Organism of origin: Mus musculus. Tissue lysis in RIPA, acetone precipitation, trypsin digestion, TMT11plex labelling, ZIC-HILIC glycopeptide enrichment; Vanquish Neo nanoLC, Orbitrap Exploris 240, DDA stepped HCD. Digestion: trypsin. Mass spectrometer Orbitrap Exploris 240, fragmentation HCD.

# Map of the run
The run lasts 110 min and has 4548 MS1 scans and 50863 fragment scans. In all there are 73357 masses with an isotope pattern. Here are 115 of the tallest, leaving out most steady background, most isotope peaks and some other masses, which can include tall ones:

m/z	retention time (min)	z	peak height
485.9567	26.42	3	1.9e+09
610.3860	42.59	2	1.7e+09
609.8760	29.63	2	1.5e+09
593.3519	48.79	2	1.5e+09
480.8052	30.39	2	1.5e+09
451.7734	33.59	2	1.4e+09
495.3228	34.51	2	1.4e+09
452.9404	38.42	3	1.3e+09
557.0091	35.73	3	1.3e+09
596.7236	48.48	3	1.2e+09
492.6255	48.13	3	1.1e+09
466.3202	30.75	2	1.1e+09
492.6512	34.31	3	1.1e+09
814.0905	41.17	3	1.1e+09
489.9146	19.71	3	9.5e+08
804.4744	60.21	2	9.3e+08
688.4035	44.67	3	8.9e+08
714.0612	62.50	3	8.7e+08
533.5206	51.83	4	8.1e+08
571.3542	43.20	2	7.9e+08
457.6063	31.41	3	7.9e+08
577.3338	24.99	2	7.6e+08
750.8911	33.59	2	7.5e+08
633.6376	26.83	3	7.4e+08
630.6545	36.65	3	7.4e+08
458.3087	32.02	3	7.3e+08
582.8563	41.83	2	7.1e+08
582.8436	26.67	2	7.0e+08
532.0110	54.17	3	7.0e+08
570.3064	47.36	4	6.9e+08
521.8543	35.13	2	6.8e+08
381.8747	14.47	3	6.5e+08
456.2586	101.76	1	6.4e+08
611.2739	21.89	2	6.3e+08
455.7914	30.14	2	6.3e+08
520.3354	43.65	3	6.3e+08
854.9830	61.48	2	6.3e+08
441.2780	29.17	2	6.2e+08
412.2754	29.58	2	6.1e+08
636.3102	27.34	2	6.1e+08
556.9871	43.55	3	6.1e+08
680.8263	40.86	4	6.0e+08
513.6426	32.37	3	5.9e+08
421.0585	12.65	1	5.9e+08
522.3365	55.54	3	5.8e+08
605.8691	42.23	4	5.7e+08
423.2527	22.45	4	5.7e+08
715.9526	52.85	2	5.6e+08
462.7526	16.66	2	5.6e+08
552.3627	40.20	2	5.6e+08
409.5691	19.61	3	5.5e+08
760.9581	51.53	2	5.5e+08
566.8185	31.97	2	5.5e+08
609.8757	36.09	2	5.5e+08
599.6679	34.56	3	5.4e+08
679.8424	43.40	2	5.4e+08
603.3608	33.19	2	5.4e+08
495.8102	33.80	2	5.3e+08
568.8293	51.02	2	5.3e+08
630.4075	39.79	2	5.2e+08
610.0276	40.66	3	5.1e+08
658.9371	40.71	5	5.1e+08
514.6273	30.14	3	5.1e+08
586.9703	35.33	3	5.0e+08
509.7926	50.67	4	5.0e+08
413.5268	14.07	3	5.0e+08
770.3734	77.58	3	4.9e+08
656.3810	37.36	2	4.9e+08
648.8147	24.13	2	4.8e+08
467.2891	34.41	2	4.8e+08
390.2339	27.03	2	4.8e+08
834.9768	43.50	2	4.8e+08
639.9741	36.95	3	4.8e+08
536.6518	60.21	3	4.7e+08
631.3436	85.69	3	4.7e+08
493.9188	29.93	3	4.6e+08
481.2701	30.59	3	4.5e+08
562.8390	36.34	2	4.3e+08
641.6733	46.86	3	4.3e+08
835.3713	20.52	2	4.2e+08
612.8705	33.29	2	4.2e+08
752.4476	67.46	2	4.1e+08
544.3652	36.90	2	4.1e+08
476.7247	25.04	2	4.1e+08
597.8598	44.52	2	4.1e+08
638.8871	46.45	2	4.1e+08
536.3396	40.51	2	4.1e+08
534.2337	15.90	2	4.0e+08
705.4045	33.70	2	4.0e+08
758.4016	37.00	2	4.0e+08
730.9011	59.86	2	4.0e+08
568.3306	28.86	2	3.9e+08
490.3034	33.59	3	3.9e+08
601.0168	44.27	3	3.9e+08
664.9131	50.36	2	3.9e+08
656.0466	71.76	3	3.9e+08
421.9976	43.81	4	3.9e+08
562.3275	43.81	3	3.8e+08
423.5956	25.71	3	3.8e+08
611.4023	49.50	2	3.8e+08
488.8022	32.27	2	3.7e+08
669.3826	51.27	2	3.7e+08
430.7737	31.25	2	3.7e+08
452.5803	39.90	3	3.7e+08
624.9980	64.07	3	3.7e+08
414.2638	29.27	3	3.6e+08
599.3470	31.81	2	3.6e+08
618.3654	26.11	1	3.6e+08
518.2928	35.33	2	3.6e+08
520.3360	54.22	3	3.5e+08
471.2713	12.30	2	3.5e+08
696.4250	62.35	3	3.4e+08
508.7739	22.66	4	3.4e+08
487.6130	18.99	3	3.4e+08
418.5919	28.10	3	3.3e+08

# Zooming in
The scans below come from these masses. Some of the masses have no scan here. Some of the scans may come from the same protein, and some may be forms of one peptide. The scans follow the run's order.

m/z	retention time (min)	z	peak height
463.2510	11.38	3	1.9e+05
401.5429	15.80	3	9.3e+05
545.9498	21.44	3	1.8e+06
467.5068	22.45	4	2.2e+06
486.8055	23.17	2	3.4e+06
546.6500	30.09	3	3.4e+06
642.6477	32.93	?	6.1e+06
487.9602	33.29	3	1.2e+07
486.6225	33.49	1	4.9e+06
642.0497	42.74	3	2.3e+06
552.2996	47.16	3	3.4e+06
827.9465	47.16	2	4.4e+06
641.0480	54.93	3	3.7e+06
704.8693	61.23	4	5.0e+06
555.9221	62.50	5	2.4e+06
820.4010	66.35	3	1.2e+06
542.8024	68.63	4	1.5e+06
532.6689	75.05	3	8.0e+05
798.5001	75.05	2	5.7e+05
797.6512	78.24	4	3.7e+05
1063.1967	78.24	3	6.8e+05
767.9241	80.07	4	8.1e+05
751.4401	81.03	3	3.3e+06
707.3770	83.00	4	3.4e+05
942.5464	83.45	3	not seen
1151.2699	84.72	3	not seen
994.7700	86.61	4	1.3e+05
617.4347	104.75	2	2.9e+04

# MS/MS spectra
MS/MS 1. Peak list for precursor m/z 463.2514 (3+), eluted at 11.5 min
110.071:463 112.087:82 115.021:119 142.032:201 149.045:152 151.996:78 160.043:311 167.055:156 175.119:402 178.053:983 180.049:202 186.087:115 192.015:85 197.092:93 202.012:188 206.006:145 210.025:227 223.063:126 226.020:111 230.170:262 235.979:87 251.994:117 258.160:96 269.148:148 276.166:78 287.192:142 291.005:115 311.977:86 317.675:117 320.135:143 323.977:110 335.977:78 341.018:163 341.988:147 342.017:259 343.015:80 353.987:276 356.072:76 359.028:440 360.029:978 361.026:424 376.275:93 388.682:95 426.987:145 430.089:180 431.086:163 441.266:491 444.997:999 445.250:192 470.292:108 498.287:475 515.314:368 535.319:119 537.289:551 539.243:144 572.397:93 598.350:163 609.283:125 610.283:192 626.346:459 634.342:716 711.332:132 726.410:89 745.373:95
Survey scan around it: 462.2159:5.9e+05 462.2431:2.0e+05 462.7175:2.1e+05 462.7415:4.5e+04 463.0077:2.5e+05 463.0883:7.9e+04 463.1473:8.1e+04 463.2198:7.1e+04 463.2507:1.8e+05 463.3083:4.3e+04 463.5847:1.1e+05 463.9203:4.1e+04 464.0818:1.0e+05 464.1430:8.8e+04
Fragment assignments:
  175.119 y1
  537.289 y4
  269.148 y4++
  634.342 y5
  317.675 y5++
  287.192 b1
  441.266 b3
  498.287 b4
  626.346 b5
  745.373 y6-NH3
  470.292 a4
  598.350 a5
  110.071 imm(H)
  112.087 imm(R-NH3)
  230.170 whole tag
Proposed sequence: (+229.16)-GPGGQQPPQHR (confidence 99%)

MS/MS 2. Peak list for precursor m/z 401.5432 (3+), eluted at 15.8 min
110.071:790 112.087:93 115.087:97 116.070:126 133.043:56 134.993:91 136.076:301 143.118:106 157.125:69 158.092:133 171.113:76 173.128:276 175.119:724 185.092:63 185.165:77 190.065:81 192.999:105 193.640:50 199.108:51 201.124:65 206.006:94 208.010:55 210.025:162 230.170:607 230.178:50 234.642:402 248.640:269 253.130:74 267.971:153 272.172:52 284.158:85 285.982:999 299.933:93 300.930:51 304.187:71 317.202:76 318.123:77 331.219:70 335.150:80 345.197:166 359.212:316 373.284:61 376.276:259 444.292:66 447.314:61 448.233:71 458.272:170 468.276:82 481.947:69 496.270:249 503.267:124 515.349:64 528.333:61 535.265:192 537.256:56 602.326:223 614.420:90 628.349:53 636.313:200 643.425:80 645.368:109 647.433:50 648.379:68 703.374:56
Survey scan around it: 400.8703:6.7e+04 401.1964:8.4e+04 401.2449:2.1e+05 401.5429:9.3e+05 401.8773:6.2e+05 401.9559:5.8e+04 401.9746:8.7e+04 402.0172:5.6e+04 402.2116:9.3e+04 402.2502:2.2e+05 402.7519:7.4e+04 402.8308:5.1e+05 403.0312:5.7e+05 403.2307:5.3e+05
Fragment assignments:
  175.119 y1
  335.150 y2
  448.233 y3
  535.265 y4
  636.313 y5
  359.212 b1
  496.270 b2
  248.640 b2++
  284.158 b3++
  158.092 y1-NH3
  318.123 y2-NH3
  331.219 a1
  468.276 a2
  110.071 imm(H)
  112.087 imm(R-NH3)
  133.043 imm(C(cam))
  230.170 whole tag
Proposed sequence: (+229.16)-EHATSLC(+57.02)R (confidence 99%)

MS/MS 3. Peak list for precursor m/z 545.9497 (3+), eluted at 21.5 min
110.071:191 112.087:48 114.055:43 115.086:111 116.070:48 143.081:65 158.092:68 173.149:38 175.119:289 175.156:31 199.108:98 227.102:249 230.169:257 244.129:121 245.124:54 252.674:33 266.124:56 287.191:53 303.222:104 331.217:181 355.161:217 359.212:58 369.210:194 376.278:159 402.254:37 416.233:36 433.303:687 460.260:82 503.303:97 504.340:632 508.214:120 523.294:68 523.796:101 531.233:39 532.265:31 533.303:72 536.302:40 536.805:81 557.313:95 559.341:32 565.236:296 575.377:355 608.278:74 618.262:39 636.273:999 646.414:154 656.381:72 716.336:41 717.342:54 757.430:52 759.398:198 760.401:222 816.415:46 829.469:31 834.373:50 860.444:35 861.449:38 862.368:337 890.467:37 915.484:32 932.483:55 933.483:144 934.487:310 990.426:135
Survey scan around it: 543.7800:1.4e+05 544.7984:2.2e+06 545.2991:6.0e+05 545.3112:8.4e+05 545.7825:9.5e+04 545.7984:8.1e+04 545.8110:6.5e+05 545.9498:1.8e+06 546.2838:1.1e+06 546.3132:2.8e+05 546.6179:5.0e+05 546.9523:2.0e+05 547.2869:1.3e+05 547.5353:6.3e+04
Fragment assignments:
  376.278 y1
  433.303 y2
  504.340 y3
  252.674 y3++
  575.377 y4
  646.414 y5
  536.302 y9++
  114.055 b1
  508.214 b4
  565.236 b5
  636.273 b6
  862.368 b8
  990.426 b9
  531.233 b10++
  757.430 y6-NH3
  618.262 b6-H2O
  608.278 a6
  834.373 a8
  115.086 internal AA-CO
  143.081 internal AA
  199.108 internal PE-CO
  227.102 internal PE
  266.124 internal QH
  355.161 internal PEQ
  110.071 imm(H)
  230.169 whole tag
Proposed sequence: (+42.01)-AEQHGAPEQAAAGK(+229.16) (confidence 99%)
Looks chimeric with: (+229.16)-TPEVTASR, 2+, precursor 545.31. Ions: y1 175.119, y5 533.303, b3 557.313, b4 656.381, y7 759.398

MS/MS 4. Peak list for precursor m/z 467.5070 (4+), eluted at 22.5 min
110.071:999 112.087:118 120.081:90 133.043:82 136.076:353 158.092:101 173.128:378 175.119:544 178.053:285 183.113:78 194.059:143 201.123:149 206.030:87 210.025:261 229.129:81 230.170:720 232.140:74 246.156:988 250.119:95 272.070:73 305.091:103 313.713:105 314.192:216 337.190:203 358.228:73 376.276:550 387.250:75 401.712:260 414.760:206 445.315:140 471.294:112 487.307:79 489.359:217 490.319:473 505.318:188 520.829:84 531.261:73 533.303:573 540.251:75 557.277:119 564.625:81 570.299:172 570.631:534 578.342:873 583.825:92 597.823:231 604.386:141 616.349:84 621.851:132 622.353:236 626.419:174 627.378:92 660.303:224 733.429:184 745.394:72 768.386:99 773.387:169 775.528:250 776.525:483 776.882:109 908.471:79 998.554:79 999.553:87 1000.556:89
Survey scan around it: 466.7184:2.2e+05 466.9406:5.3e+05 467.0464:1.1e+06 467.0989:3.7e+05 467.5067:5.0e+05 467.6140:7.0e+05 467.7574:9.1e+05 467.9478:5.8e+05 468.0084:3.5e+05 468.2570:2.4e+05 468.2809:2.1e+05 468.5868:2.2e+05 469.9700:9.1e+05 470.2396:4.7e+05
Fragment assignments:
  175.119 y1
  337.190 y5++
  401.712 y6++
  533.303 b5++
  597.823 b6++
  158.092 y1-NH3
  557.277 y4-NH3
  112.087 imm(R-NH3)
  136.076 imm(Y)
  230.170 whole tag
Proposed sequence: (+229.16)-YK(+229.16)AEDEVQRDR (confidence 90%)

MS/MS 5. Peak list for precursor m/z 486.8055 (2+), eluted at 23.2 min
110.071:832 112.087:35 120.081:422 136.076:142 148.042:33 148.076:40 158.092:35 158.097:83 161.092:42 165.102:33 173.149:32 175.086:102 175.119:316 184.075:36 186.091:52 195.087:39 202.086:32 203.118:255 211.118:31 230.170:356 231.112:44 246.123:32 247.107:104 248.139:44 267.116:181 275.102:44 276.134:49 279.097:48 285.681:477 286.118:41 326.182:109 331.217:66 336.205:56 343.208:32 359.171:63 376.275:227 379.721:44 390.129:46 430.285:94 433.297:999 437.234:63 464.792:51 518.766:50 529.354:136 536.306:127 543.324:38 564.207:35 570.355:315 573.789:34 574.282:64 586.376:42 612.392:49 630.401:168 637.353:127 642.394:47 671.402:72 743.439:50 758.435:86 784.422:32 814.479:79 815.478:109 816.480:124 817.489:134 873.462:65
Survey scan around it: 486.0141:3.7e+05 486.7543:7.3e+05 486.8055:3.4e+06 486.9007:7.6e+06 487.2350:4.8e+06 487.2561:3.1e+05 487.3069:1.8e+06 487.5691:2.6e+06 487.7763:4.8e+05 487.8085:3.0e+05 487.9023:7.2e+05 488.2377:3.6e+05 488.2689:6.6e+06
Fragment assignments:
  175.119 y1
  343.208 y3
  543.324 y5
  642.394 y6
  331.217 b1
  430.285 b2
  529.354 b3
  630.401 b4
  158.092 y1-NH3
  326.182 y3-NH3
  612.392 b4-H2O
  112.087 imm(R-NH3)
  230.170 whole tag
Proposed sequence: (+229.16)-TVVTPAR (confidence 90%)

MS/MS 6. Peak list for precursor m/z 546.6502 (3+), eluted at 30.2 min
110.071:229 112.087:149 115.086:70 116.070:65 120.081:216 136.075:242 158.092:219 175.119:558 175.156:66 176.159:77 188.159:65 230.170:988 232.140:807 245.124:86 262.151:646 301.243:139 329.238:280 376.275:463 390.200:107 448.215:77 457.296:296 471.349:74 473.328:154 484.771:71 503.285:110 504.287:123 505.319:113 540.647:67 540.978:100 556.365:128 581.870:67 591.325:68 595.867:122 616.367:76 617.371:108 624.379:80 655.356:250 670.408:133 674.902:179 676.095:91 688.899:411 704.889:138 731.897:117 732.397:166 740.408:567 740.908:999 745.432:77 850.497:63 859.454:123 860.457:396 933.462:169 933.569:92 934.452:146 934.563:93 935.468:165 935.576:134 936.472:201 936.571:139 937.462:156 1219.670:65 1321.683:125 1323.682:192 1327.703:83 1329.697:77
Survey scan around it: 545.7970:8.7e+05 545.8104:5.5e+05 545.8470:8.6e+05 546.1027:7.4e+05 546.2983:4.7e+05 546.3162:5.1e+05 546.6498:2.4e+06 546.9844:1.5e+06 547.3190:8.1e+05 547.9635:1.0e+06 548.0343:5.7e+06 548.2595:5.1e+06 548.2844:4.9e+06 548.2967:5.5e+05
Fragment assignments:
  175.119 y1
  262.151 y2
  448.215 y4
  484.771 y6++
  591.325 y8++
  655.356 y9++
  329.238 b1
  457.296 b2
  556.365 b3
  670.408 b4
  595.867 b6++
  624.379 b7++
  688.899 b8++
  158.092 y1-NH3
  245.124 y2-NH3
  301.243 a1
  540.647 precursor-H2O+++
  540.978 precursor-NH3+++
  112.087 imm(R-NH3)
  136.075 imm(Y)
  230.170 whole tag
Proposed sequence: (+229.16)-VQVNYK(+229.16)GESR (confidence 99%)

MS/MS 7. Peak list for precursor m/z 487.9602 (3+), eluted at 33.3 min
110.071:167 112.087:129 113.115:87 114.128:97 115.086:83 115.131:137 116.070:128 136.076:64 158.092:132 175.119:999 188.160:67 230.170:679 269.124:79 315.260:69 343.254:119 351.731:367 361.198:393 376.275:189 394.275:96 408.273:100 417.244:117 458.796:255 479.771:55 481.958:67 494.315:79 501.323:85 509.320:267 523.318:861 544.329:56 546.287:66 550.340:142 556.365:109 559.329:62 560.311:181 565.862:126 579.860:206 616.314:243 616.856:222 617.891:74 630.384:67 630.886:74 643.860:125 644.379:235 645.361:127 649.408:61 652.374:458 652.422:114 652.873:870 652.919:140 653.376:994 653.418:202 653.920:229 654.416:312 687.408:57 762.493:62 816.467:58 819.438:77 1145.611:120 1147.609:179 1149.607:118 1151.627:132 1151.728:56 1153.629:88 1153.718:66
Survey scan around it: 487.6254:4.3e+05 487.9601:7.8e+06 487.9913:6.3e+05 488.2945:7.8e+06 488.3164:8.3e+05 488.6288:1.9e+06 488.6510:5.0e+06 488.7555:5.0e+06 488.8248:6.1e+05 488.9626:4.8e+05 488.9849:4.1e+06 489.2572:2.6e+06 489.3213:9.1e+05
Fragment assignments:
  175.119 y1
  417.244 y3
  546.287 y4
  560.311 y7++
  343.254 b1
  394.275 b3++
  458.796 b4++
  523.318 b5++
  579.860 b6++
  644.379 b7++
  158.092 y1-NH3
  315.260 a1
  481.958 precursor-H2O+++
  112.087 imm(R-NH3)
  230.170 whole tag
Proposed sequence: (+229.16)-LSK(+229.16)EEIER (confidence 99%)

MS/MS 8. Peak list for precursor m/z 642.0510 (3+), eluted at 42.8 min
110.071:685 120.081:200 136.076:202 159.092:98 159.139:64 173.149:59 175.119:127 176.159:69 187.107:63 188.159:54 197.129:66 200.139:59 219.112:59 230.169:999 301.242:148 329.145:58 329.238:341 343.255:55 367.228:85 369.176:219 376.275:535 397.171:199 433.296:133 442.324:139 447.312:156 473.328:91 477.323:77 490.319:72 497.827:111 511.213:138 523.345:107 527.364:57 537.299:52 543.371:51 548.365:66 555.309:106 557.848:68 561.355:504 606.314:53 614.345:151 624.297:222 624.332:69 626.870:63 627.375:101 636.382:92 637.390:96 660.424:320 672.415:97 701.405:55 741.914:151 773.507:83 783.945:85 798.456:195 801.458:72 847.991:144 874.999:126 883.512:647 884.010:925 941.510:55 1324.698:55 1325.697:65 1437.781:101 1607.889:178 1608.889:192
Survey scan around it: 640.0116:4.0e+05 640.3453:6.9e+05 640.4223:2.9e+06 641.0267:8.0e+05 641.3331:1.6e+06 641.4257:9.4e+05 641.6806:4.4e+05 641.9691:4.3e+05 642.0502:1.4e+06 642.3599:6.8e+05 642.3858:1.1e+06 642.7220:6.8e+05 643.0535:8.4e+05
Fragment assignments:
  376.275 y1
  523.345 y2
  637.390 y3
  497.827 y4++
  626.870 y6++
  741.914 y8++
  798.456 y9++
  329.238 b1
  442.324 b2
  543.371 b3
  672.415 b4
  801.458 b5
  701.405 b8++
  301.242 a1
  636.382 precursor-NH3+++
  120.081 imm(F)
  230.169 whole tag
Proposed sequence: (+229.16)-VITEEEK(+229.16)NFK(+229.16) (confidence 99%)

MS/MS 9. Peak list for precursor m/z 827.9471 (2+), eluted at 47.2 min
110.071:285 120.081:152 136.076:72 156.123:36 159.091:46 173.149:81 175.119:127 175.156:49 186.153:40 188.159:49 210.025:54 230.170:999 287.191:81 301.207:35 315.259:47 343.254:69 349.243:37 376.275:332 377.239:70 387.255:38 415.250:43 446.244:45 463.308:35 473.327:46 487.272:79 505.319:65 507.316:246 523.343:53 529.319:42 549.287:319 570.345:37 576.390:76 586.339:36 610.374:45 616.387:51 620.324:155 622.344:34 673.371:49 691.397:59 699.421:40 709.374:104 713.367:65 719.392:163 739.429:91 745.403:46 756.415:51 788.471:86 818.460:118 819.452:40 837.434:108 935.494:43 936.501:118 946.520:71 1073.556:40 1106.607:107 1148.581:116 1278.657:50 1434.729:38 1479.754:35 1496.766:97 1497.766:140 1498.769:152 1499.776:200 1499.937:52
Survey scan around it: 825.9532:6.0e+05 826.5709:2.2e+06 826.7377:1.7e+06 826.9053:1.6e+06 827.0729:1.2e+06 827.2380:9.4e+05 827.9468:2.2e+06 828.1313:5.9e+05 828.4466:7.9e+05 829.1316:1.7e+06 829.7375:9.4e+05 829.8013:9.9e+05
Fragment assignments:
  376.275 y1
  507.316 y2
  622.344 y3
  709.374 y4
  837.434 y5
  936.501 y6
  1106.607 y8
  1278.657 y10
  377.239 b1
  549.287 b3
  620.324 b4
  719.392 b5
  818.460 b6
  946.520 b7
  1148.581 b9
  349.243 a1
  691.397 a5
  120.081 imm(F)
  230.170 whole tag
Proposed sequence: (+229.16)-FGDAVVQSDMK(+229.16) (confidence 99%)

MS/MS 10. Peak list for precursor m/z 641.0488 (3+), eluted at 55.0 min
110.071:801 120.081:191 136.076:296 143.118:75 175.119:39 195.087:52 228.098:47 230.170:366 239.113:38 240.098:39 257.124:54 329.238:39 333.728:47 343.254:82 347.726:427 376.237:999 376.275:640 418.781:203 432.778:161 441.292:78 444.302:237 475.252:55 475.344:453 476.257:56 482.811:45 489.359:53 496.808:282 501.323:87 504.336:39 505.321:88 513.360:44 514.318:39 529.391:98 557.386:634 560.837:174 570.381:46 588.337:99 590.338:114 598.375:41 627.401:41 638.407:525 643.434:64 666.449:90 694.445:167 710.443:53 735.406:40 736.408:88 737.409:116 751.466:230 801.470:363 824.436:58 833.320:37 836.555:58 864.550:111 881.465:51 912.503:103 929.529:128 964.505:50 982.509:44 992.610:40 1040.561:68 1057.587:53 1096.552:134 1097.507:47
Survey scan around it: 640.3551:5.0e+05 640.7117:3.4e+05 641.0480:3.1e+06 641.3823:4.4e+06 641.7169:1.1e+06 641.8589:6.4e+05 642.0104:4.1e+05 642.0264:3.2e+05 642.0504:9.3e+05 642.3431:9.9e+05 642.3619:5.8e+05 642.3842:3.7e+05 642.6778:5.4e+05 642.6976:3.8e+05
Fragment assignments:
  376.275 y1
  475.344 y2
  638.407 y3
  801.470 y4
  929.529 y5
  1057.587 y6
  343.254 b1
  444.302 b2
  557.386 b3
  694.445 b4
  347.726 b4++
  751.466 b5
  376.237 b5++
  864.550 b6
  432.778 b6++
  992.610 b7
  496.808 b7++
  560.837 b8++
  912.503 y5-NH3
  1040.561 y6-NH3
  529.391 a3
  666.449 a4
  836.555 a6
  195.087 internal HG
  257.124 internal QQ
  110.071 imm(H)
  136.076 imm(Y)
  230.170 whole tag
Proposed sequence: (+229.16)-LTLHGLQQYYVK(+229.16) (confidence 99%)

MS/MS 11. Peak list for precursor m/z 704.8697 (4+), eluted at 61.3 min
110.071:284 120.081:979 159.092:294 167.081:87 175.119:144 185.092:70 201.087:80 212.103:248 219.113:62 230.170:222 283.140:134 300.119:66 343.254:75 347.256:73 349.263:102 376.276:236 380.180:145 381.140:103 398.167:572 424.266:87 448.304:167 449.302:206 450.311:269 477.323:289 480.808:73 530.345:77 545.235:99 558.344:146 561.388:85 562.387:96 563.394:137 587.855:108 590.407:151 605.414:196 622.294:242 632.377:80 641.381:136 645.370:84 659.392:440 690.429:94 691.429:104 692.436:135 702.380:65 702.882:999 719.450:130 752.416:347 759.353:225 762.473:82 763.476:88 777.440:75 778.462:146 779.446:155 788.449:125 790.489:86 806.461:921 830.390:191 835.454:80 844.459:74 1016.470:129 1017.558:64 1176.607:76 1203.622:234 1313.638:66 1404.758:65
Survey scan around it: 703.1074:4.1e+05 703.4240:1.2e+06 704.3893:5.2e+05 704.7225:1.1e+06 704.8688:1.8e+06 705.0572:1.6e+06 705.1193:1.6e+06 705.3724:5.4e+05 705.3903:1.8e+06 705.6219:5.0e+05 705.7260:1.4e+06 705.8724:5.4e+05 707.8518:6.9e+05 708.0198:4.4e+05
Fragment assignments:
  175.119 y1
  283.140 y4++
  622.294 y5
  759.353 y6
  380.180 y6++
  830.390 y7
  1016.470 y8
  1313.638 y11
  424.266 b3++
  480.808 b4++
  530.345 b5++
  587.855 b6++
  645.370 b7++
  1404.758 b8
  702.882 b8++
  752.416 b9++
  844.459 b11++
  835.454 b11-H2O++
  167.081 internal PS-H2O
  185.092 internal PS
  110.071 imm(H)
  120.081 imm(F)
  159.092 imm(W)
  230.170 whole tag
Proposed sequence: (+229.16)-K(+229.16)MEIVDDDVPSLWAHGFQDR (confidence 99%)

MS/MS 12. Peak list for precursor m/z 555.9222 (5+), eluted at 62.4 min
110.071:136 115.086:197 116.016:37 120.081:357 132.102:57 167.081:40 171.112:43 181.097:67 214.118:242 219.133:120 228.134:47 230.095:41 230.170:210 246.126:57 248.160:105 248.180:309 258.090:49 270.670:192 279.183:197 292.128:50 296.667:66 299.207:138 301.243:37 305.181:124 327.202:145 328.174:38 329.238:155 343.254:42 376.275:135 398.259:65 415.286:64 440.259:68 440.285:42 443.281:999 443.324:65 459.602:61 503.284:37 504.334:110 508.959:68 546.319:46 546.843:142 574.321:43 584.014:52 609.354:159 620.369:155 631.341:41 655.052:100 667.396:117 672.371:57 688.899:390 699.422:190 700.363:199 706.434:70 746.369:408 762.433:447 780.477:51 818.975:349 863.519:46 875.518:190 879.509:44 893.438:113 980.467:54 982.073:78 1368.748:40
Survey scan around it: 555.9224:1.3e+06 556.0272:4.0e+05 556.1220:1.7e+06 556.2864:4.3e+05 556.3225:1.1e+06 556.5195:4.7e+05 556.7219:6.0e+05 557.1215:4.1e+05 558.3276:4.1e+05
Fragment assignments:
  181.097 y3++
  574.321 y8++
  343.254 b1
  699.422 b4
  879.509 b6-H2O
  230.170 whole tag
Proposed sequence: (+229.16)-IINEPTAAAIAYGLDRTGK(+229.16)GER picked at isotope +1 (confidence 35%)

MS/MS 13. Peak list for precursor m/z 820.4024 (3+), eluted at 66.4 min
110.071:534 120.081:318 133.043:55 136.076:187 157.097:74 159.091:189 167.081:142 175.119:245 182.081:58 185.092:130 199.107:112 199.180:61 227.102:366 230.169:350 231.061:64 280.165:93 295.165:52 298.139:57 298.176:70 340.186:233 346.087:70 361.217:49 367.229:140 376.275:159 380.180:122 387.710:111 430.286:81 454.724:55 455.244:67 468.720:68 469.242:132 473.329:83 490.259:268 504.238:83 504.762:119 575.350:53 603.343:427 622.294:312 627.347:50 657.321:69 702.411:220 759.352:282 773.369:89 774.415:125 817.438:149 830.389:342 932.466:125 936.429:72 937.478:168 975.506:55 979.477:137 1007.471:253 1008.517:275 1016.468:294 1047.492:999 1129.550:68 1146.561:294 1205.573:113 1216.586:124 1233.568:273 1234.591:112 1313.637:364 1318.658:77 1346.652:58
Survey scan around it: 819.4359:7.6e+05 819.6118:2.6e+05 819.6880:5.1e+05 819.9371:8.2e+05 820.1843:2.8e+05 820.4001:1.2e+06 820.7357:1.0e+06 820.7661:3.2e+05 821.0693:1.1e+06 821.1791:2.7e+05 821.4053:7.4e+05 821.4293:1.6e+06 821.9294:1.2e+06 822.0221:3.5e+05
Compared with scan 11, the neutral mass is about 357.26 Da lighter. Recurring here: scan 11's y1, y5, y6, y6++, y7, y8 and y11. Shifted by that mass: that scan's b8 to 1047.492 (b7 here).
Fragment assignments:
  175.119 y1
  622.294 y5
  759.352 y6
  380.180 y6++
  830.389 y7
  1016.468 y8
  1129.550 y9
  1216.586 y10
  1313.637 y11
  657.321 y11++
  361.217 b1
  490.259 b2
  603.343 b3
  702.411 b4
  817.438 b5
  932.466 b6
  1047.492 b7
  1146.561 b8
  575.350 a3
  157.097 internal PS-CO
  167.081 internal PS-H2O
  185.092 internal PS
  231.061 internal DD
  280.165 internal PSL-H2O
  298.176 internal PSL
  346.087 internal DDD
  110.071 imm(H)
  120.081 imm(F)
  159.091 imm(W)
  230.169 whole tag
Proposed sequence: (+229.16)-MEIVDDDVPSLWAHGFQDR (confidence 99%)

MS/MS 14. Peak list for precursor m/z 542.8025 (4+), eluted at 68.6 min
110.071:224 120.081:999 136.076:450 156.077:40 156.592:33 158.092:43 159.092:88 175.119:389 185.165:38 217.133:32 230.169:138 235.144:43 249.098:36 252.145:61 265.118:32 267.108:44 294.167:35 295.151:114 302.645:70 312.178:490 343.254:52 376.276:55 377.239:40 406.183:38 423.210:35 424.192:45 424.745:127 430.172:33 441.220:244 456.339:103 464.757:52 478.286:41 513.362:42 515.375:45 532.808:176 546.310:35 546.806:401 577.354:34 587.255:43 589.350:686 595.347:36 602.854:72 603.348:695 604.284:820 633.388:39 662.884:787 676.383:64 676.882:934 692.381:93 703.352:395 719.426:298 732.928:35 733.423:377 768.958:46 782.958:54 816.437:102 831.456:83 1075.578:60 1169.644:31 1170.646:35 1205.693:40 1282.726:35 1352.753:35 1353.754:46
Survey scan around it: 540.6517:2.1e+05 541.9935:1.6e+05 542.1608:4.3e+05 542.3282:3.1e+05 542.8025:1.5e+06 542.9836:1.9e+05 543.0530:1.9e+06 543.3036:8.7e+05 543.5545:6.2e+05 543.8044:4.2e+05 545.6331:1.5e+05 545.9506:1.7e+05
Fragment assignments:
  175.119 y1
  312.178 y2
  156.592 y2++
  441.220 y3
  604.284 y4
  302.645 y4++
  703.352 y5
  816.437 y6
  377.239 b1
  478.286 b2
  577.354 b3
  692.381 b4
  424.745 b5++
  546.806 b7++
  1205.693 b8
  603.348 b8++
  1352.753 b9
  676.882 b9++
  733.423 b10++
  782.958 b11++
  158.092 y1-NH3
  294.167 y2-H2O
  295.151 y2-NH3
  423.210 y3-H2O
  424.192 y3-NH3
  587.255 y4-NH3
  831.456 b5-NH3
  464.757 b6-NH3++
  1075.578 b7-NH3
  249.098 internal EH-H2O
  267.108 internal EH
  430.172 internal YEH
  110.071 imm(H)
  120.081 imm(F)
  136.076 imm(Y)
  230.169 whole tag
  1353.754 b9 iso1
Proposed sequence: (+229.16)-FTVDRPFLFLVYEHR (confidence 99%)

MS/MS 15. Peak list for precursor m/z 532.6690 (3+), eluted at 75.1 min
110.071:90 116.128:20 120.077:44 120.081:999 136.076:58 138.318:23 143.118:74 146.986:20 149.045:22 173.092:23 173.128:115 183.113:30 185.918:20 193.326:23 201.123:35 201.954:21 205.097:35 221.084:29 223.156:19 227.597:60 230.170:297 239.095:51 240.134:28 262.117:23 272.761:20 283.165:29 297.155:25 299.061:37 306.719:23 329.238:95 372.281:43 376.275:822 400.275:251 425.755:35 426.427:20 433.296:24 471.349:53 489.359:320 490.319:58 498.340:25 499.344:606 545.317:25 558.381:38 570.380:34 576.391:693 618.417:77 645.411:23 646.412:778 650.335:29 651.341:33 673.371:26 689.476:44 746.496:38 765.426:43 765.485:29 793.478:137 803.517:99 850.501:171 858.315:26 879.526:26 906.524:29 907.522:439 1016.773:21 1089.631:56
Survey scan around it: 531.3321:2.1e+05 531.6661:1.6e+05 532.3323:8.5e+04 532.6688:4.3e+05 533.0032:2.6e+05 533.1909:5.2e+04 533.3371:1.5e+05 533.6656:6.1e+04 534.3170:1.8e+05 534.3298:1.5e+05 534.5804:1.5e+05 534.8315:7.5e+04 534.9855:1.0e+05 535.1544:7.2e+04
Fragment assignments:
  376.275 y1
  489.359 y2
  576.391 y3
  689.476 y4
  746.496 y5
  803.517 y6
  329.238 b1
  400.275 b2
  499.344 b3
  646.412 b4
  793.478 b5
  850.501 b6
  907.522 b7
  558.381 y3-H2O
  1089.631 b9-H2O
  372.281 a2
  471.349 a3
  618.417 a4
  765.485 a5
  879.526 a7
  173.128 internal LS-CO
  183.113 internal LS-H2O
  201.123 internal LS
  205.097 internal FG
  262.117 internal FGG
  120.081 imm(F)
  230.170 whole tag
Proposed sequence: (+229.16)-VAVFFGGLSIK(+229.16) (confidence 99%)

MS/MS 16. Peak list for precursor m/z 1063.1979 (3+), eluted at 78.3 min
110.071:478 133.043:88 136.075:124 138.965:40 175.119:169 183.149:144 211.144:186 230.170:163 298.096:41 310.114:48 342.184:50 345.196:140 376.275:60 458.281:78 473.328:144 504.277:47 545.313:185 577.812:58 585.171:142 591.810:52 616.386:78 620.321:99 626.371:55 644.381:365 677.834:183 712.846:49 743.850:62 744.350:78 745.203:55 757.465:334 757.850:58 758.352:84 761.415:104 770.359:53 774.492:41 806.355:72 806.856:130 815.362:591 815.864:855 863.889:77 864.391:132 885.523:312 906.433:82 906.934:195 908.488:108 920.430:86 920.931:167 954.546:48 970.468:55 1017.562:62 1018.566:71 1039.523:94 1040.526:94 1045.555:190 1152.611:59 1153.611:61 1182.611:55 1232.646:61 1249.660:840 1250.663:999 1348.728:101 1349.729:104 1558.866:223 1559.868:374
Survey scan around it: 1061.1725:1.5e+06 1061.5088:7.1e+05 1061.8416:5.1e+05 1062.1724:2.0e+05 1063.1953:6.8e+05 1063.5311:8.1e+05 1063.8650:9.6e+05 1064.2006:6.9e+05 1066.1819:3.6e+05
Fragment assignments:
  175.119 y1
  504.277 y4
  761.415 y7
  908.488 y8
  1039.523 y9
  1152.611 y10
  1249.660 y11
  1348.728 y12
  1558.866 y14
  345.196 b1
  458.281 b2
  545.313 b3
  644.381 b4
  757.465 b5
  885.523 b6
  1045.555 b7
  1182.611 b8
  591.810 b8++
  620.321 b9++
  677.834 b10++
  757.850 b11++
  815.362 b12++
  863.889 b13++
  920.430 b14++
  626.371 b4-H2O
  806.355 b12-H2O++
  806.856 b12-NH3++
  616.386 a4
  1017.562 a7
  183.149 internal PL-CO
  211.144 internal PL
  298.096 internal C(+57.02)H
  310.114 internal HGD
  342.184 internal PLM
  110.071 imm(H)
  133.043 imm(C(cam))
  230.170 whole tag
  758.352 b11++ iso1
  815.864 b12++ iso1
  864.391 b13++ iso1
  920.931 b14++ iso1
  1018.566 a7 iso1
  1040.526 y9 iso1
  1153.611 y10 iso1
  1250.663 y11 iso1
  1349.729 y12 iso1
  1559.868 y14 iso1
Proposed sequence: (+229.16)-DISVLQC(+57.02)HGDC(+57.02)DPLVPLMFGSLTVER (confidence 99%)

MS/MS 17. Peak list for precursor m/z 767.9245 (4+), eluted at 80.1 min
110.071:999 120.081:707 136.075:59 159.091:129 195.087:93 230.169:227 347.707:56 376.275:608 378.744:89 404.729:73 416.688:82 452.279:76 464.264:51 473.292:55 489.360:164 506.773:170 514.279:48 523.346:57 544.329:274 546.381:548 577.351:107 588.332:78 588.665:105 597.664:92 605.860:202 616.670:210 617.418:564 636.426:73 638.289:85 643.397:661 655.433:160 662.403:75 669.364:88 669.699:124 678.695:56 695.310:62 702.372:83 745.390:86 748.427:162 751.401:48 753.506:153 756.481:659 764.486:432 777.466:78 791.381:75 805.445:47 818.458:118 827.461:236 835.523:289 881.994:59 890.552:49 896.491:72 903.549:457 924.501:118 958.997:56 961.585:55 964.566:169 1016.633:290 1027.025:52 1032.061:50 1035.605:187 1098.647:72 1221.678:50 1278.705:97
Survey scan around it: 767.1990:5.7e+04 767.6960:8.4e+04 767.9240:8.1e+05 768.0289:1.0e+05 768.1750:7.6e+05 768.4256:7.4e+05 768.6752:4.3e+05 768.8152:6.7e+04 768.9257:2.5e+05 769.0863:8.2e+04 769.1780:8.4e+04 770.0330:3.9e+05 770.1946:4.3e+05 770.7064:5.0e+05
Fragment assignments:
  376.275 y1
  489.360 y2
  546.381 y3
  617.418 y4
  764.486 y5
  835.523 y6
  964.566 y7
  1035.605 y8
  1221.678 y9
  1278.705 y10
  1027.025 y18++
  473.292 b3
  544.329 b4
  643.397 b5
  756.481 b6
  903.549 b7
  1016.633 b8
  577.351 b9++
  605.860 b10++
  662.403 b11++
  748.427 b13++
  827.461 b15++
  597.664 b16+++
  924.501 b17++
  616.670 b17+++
  678.695 b18+++
  702.372 b19+++
  745.390 b20+++
  818.458 b15-H2O++
  195.087 internal HG
  110.071 imm(H)
  120.081 imm(F)
  159.091 imm(W)
  230.169 whole tag
Proposed sequence: (+229.16)-ATAAVIFLHGLGDTGHGWAEAFAGIK(+229.16) (confidence 99%)

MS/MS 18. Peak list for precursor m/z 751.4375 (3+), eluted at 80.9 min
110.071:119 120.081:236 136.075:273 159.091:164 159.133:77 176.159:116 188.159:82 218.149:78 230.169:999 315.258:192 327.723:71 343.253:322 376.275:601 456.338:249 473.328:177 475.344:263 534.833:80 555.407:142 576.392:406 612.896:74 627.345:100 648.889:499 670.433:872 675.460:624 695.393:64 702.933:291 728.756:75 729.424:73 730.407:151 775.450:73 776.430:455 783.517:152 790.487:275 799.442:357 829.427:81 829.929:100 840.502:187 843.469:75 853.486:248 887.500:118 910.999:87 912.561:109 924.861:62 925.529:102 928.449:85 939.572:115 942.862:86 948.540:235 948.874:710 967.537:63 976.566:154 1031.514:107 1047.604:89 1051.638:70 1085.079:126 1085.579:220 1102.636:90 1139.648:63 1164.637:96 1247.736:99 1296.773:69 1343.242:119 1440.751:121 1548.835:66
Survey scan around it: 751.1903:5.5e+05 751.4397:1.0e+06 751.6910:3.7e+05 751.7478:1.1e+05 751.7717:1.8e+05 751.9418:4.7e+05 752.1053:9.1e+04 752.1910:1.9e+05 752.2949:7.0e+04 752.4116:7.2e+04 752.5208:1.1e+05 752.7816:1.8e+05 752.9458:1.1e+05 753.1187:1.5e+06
Fragment assignments:
  376.275 y1
  473.328 y2
  775.450 y6
  840.502 b6
  939.572 b7
  1102.636 b8
  136.075 imm(Y)
  230.169 whole tag
Proposed sequence: (+229.16)-TPLIADVYYIVGGTSPK(+229.16) (confidence 90%)

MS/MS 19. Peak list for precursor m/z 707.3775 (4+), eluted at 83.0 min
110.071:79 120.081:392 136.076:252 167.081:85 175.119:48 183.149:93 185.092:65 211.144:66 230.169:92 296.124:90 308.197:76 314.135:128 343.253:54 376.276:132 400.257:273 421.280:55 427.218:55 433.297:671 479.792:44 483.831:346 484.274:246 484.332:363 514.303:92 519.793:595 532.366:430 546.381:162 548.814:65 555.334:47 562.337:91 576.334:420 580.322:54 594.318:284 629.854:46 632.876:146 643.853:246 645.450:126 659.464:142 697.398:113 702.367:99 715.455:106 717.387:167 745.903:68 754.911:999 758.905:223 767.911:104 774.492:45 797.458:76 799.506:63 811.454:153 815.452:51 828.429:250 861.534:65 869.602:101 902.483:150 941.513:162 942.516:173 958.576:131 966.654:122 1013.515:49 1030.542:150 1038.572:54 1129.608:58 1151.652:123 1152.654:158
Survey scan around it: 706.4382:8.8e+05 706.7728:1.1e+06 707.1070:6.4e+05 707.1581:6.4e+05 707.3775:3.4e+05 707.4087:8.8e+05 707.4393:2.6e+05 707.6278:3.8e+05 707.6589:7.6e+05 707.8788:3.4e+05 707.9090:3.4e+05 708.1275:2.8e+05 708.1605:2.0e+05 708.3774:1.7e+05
Fragment assignments:
  175.119 y1
  702.367 y5
  815.452 y6
  902.483 y7
  1030.542 y8
  1129.608 y9
  799.506 b3
  400.257 b3++
  514.303 b5++
  594.318 b6++
  643.853 b7++
  717.387 b8++
  767.911 b9++
  1013.515 y8-NH3
  758.905 b9-H2O++
  110.071 imm(H)
  120.081 imm(F)
  136.076 imm(Y)
  230.169 whole tag
Proposed sequence: (+229.16)-K(+229.16)PDPMC(+57.02)VFTYVQSLYNHLR (confidence 99%)

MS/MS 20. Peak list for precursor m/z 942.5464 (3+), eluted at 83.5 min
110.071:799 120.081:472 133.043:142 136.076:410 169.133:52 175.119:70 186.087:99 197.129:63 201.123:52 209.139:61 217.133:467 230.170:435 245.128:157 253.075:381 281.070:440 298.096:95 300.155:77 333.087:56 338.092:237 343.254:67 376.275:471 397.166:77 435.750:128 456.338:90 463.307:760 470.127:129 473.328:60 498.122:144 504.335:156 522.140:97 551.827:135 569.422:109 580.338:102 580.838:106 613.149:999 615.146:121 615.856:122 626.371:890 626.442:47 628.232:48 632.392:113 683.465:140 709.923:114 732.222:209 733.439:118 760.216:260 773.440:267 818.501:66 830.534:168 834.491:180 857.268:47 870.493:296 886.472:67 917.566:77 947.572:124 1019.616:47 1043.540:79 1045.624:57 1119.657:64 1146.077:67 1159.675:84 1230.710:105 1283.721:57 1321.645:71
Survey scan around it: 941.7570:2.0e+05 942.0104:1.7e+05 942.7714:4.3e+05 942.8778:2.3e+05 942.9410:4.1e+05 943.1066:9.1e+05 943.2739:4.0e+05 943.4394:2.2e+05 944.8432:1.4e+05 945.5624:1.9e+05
Fragment assignments:
  376.275 y1
  504.335 y2
  632.392 y3
  733.439 y4
  834.491 y5
  947.572 y6
  1119.657 y8
  343.254 b1
  456.338 b2
  569.422 b3
  626.442 b4
  683.465 b5
  830.534 b6
  917.566 b7
  1045.624 b8
  1159.675 b10
  1230.710 b11
  186.087 internal GGA
  120.081 imm(F)
  136.076 imm(Y)
  230.170 whole tag
Proposed sequence: (+229.16)-IILGGFSQGGALSLYTALTTQQK(+229.16) (confidence 99%)

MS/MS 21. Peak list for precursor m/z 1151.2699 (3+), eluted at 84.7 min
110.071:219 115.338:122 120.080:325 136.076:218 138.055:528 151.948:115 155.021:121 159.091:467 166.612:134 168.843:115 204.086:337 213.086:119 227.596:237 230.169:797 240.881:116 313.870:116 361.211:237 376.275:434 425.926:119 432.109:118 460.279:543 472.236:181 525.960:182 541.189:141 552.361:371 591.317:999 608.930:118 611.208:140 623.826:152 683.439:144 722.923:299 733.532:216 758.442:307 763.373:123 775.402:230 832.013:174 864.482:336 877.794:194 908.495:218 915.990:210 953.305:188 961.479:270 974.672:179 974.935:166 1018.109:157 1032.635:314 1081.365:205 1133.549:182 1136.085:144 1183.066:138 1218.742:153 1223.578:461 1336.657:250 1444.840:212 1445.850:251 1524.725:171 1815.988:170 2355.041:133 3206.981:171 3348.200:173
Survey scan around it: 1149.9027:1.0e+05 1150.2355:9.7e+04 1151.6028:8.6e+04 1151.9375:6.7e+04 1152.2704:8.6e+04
Fragment assignments:
  376.275 y1
  733.532 y2
  974.672 y5
  552.361 y6++
  1218.742 y7
  1444.840 y9
  722.923 y9++
  758.442 y10++
  864.482 y12++
  361.211 b1
  460.279 b2
  591.317 b3
  775.402 b5
  961.479 b6
  1223.578 b8
  1336.657 b9
  1524.725 b11
  213.086 internal PD
  120.080 imm(F)
  159.091 imm(W)
  230.169 whole tag
  1445.850 y9 iso1
Proposed sequence: (+229.16)-MVMPSWFDLMGLSPDAPEDEAGIK(+229.16)K(+229.16) (confidence 99%)

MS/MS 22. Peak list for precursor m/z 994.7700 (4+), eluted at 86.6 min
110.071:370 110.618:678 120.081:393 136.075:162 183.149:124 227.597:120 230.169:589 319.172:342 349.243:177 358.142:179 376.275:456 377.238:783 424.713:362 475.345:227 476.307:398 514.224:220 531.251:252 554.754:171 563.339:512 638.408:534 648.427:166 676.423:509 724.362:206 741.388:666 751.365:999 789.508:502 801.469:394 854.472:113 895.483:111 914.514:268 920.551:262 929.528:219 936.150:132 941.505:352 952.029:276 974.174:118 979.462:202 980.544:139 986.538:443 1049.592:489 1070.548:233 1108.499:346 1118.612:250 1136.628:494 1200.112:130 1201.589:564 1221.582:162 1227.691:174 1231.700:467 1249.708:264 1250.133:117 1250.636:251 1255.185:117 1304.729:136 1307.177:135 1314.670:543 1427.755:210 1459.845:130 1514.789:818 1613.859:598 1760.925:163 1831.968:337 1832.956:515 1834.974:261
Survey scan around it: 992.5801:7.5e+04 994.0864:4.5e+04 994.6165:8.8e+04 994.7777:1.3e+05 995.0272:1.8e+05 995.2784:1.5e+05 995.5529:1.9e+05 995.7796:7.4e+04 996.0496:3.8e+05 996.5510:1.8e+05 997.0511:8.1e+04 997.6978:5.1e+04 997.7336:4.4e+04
Against scan 10, this peptide measures about 2054.93 Da heavier. Recurring here: scan 10's y1, y2, y3, y4 and y5.
Fragment assignments:
  376.275 y1
  475.345 y2
  638.408 y3
  801.469 y4
  929.528 y5
  1227.691 y8
  1255.185 y17++
  1304.729 y18++
  377.238 b1
  751.365 b4
  979.462 b6
  1108.499 b7
  1221.582 b8
  1250.133 b17++
  936.150 b20+++
  349.243 a1
  358.142 internal PME
  110.071 imm(H)
  120.081 imm(F)
  136.075 imm(Y)
  230.169 whole tag
  1250.636 b17++ iso1
Proposed sequence: (+229.16)-FMQDPMEIFVDDETK(+229.16)LTLHGLQQYYVK(+229.16) (confidence 90%)
Looks chimeric with: (+229.16)-FVSILMESIPLPDRGS, 2+, precursor 995.55. Ions: y3 319.172, b2 476.307, y5 531.251, b3 563.339, b4 676.423, y7 741.388, b5 789.508, y8 854.472, b6 920.551, y9 941.505, b7 1049.592, y10 1070.548, b8 1136.628, y11 1201.589, b9 1249.708, y12 1314.670, y13 1427.755, b11 1459.845, y14 1514.789, y15 1613.859

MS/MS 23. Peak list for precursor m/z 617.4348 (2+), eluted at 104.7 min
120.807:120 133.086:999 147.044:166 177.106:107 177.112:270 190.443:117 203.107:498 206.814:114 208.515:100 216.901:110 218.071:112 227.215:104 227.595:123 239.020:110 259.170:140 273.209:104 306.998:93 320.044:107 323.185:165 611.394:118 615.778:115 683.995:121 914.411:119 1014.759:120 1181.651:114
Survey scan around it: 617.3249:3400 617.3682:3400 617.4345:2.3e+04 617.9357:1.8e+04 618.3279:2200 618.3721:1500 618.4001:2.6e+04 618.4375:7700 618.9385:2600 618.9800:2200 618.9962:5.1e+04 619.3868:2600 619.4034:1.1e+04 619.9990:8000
Fragment assignments: none
Proposed sequence: unidentified

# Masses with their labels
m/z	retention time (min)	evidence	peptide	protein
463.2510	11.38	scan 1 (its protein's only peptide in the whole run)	(+229.16)-GPGGQQPPQHR	Ppp1r9b (rests on one peptide)
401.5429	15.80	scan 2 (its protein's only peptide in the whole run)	(+229.16)-EHATSLC(+57.02)R	Commd4 (rests on one peptide)
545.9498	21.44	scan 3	(+42.01)-AEQHGAPEQAAAGK(+229.16)	Crybb3
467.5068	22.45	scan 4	(+229.16)-YK(+229.16)AEDEVQRDR	Hspa1a (or a close relative)
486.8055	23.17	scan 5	(+229.16)-TVVTPAR	Lypla2
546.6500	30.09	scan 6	(+229.16)-VQVNYK(+229.16)GESR	Hspa1a (or a close relative)
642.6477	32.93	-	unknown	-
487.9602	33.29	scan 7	(+229.16)-LSK(+229.16)EEIER	Hspa1a (or a close relative)
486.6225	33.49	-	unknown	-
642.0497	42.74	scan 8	(+229.16)-VITEEEK(+229.16)NFK(+229.16)	Rpl13
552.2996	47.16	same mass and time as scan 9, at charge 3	(+229.16)-FGDAVVQSDMK(+229.16)	Hspa1a (or a close relative)
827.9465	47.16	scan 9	(+229.16)-FGDAVVQSDMK(+229.16)	Hspa1a (or a close relative)
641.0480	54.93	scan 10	(+229.16)-LTLHGLQQYYVK(+229.16)	Ddx39b (or a close relative)
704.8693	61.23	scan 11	(+229.16)-K(+229.16)MEIVDDDVPSLWAHGFQDR	Crybb3
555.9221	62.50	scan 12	(+229.16)-IINEPTAAAIAYGLDRTGK(+229.16)GER picked at isotope +1 (only a guess)	Hspa1a (or a close relative), if the peptide is right
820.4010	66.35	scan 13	(+229.16)-MEIVDDDVPSLWAHGFQDR	Crybb3
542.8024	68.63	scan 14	(+229.16)-FTVDRPFLFLVYEHR	Serpind1
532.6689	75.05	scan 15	(+229.16)-VAVFFGGLSIK(+229.16)	Ddx39b
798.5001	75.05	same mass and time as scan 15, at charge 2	(+229.16)-VAVFFGGLSIK(+229.16)	Ddx39b
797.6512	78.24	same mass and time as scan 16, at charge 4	(+229.16)-DISVLQC(+57.02)HGDC(+57.02)DPLVPLMFGSLTVER	Lypla1
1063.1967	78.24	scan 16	(+229.16)-DISVLQC(+57.02)HGDC(+57.02)DPLVPLMFGSLTVER	Lypla1
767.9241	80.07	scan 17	(+229.16)-ATAAVIFLHGLGDTGHGWAEAFAGIK(+229.16)	Lypla1
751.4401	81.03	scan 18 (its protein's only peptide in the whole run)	(+229.16)-TPLIADVYYIVGGTSPK(+229.16)	Naaa (rests on one peptide)
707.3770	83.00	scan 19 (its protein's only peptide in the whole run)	(+229.16)-K(+229.16)PDPMC(+57.02)VFTYVQSLYNHLR	Smtnl2 (rests on one peptide)
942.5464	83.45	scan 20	(+229.16)-IILGGFSQGGALSLYTALTTQQK(+229.16)	Lypla1
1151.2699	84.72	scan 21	(+229.16)-MVMPSWFDLMGLSPDAPEDEAGIK(+229.16)K(+229.16)	Lypla2
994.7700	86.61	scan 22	(+229.16)-FMQDPMEIFVDDETK(+229.16)LTLHGLQQYYVK(+229.16)	Ddx39b
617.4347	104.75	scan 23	unknown	-

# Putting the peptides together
- Scans 3, 11 and 13: 3 peptides of Beta-crystallin B3 (Crybb3, Q9JJU9). These scans cover residues 2-15 and 128-147 of its 211 residues.
- Scans 4, 6, 7 and 9: 4 peptides of Heat shock 70 kDa protein 1A (Hspa1a, Q61696). These scans cover residues 78-88, 103-112, 510-517 and 525-535 of its 641 residues. Each could also come from a close relative. Scan 12 may belong here too.
- Scans 5 and 21: 2 peptides of Acyl-protein thioesterase 2 (Lypla2, Q9WTL7). These scans cover residues 70-94 and 193-199 of its 231 residues.
- Scans 10, 15 and 22: 3 peptides of Spliceosome RNA helicase Ddx39b (Ddx39b, Q9Z1N5). These scans cover residues 145-155 and 242-268 of its 428 residues. 1 of the peptides could also come from a close relative.
- Scans 16, 17 and 20: 3 peptides of Acyl-protein thioesterase 1 (Lypla1, P97823). These scans cover residues 20-45, 113-135 and 163-188 of its 230 residues.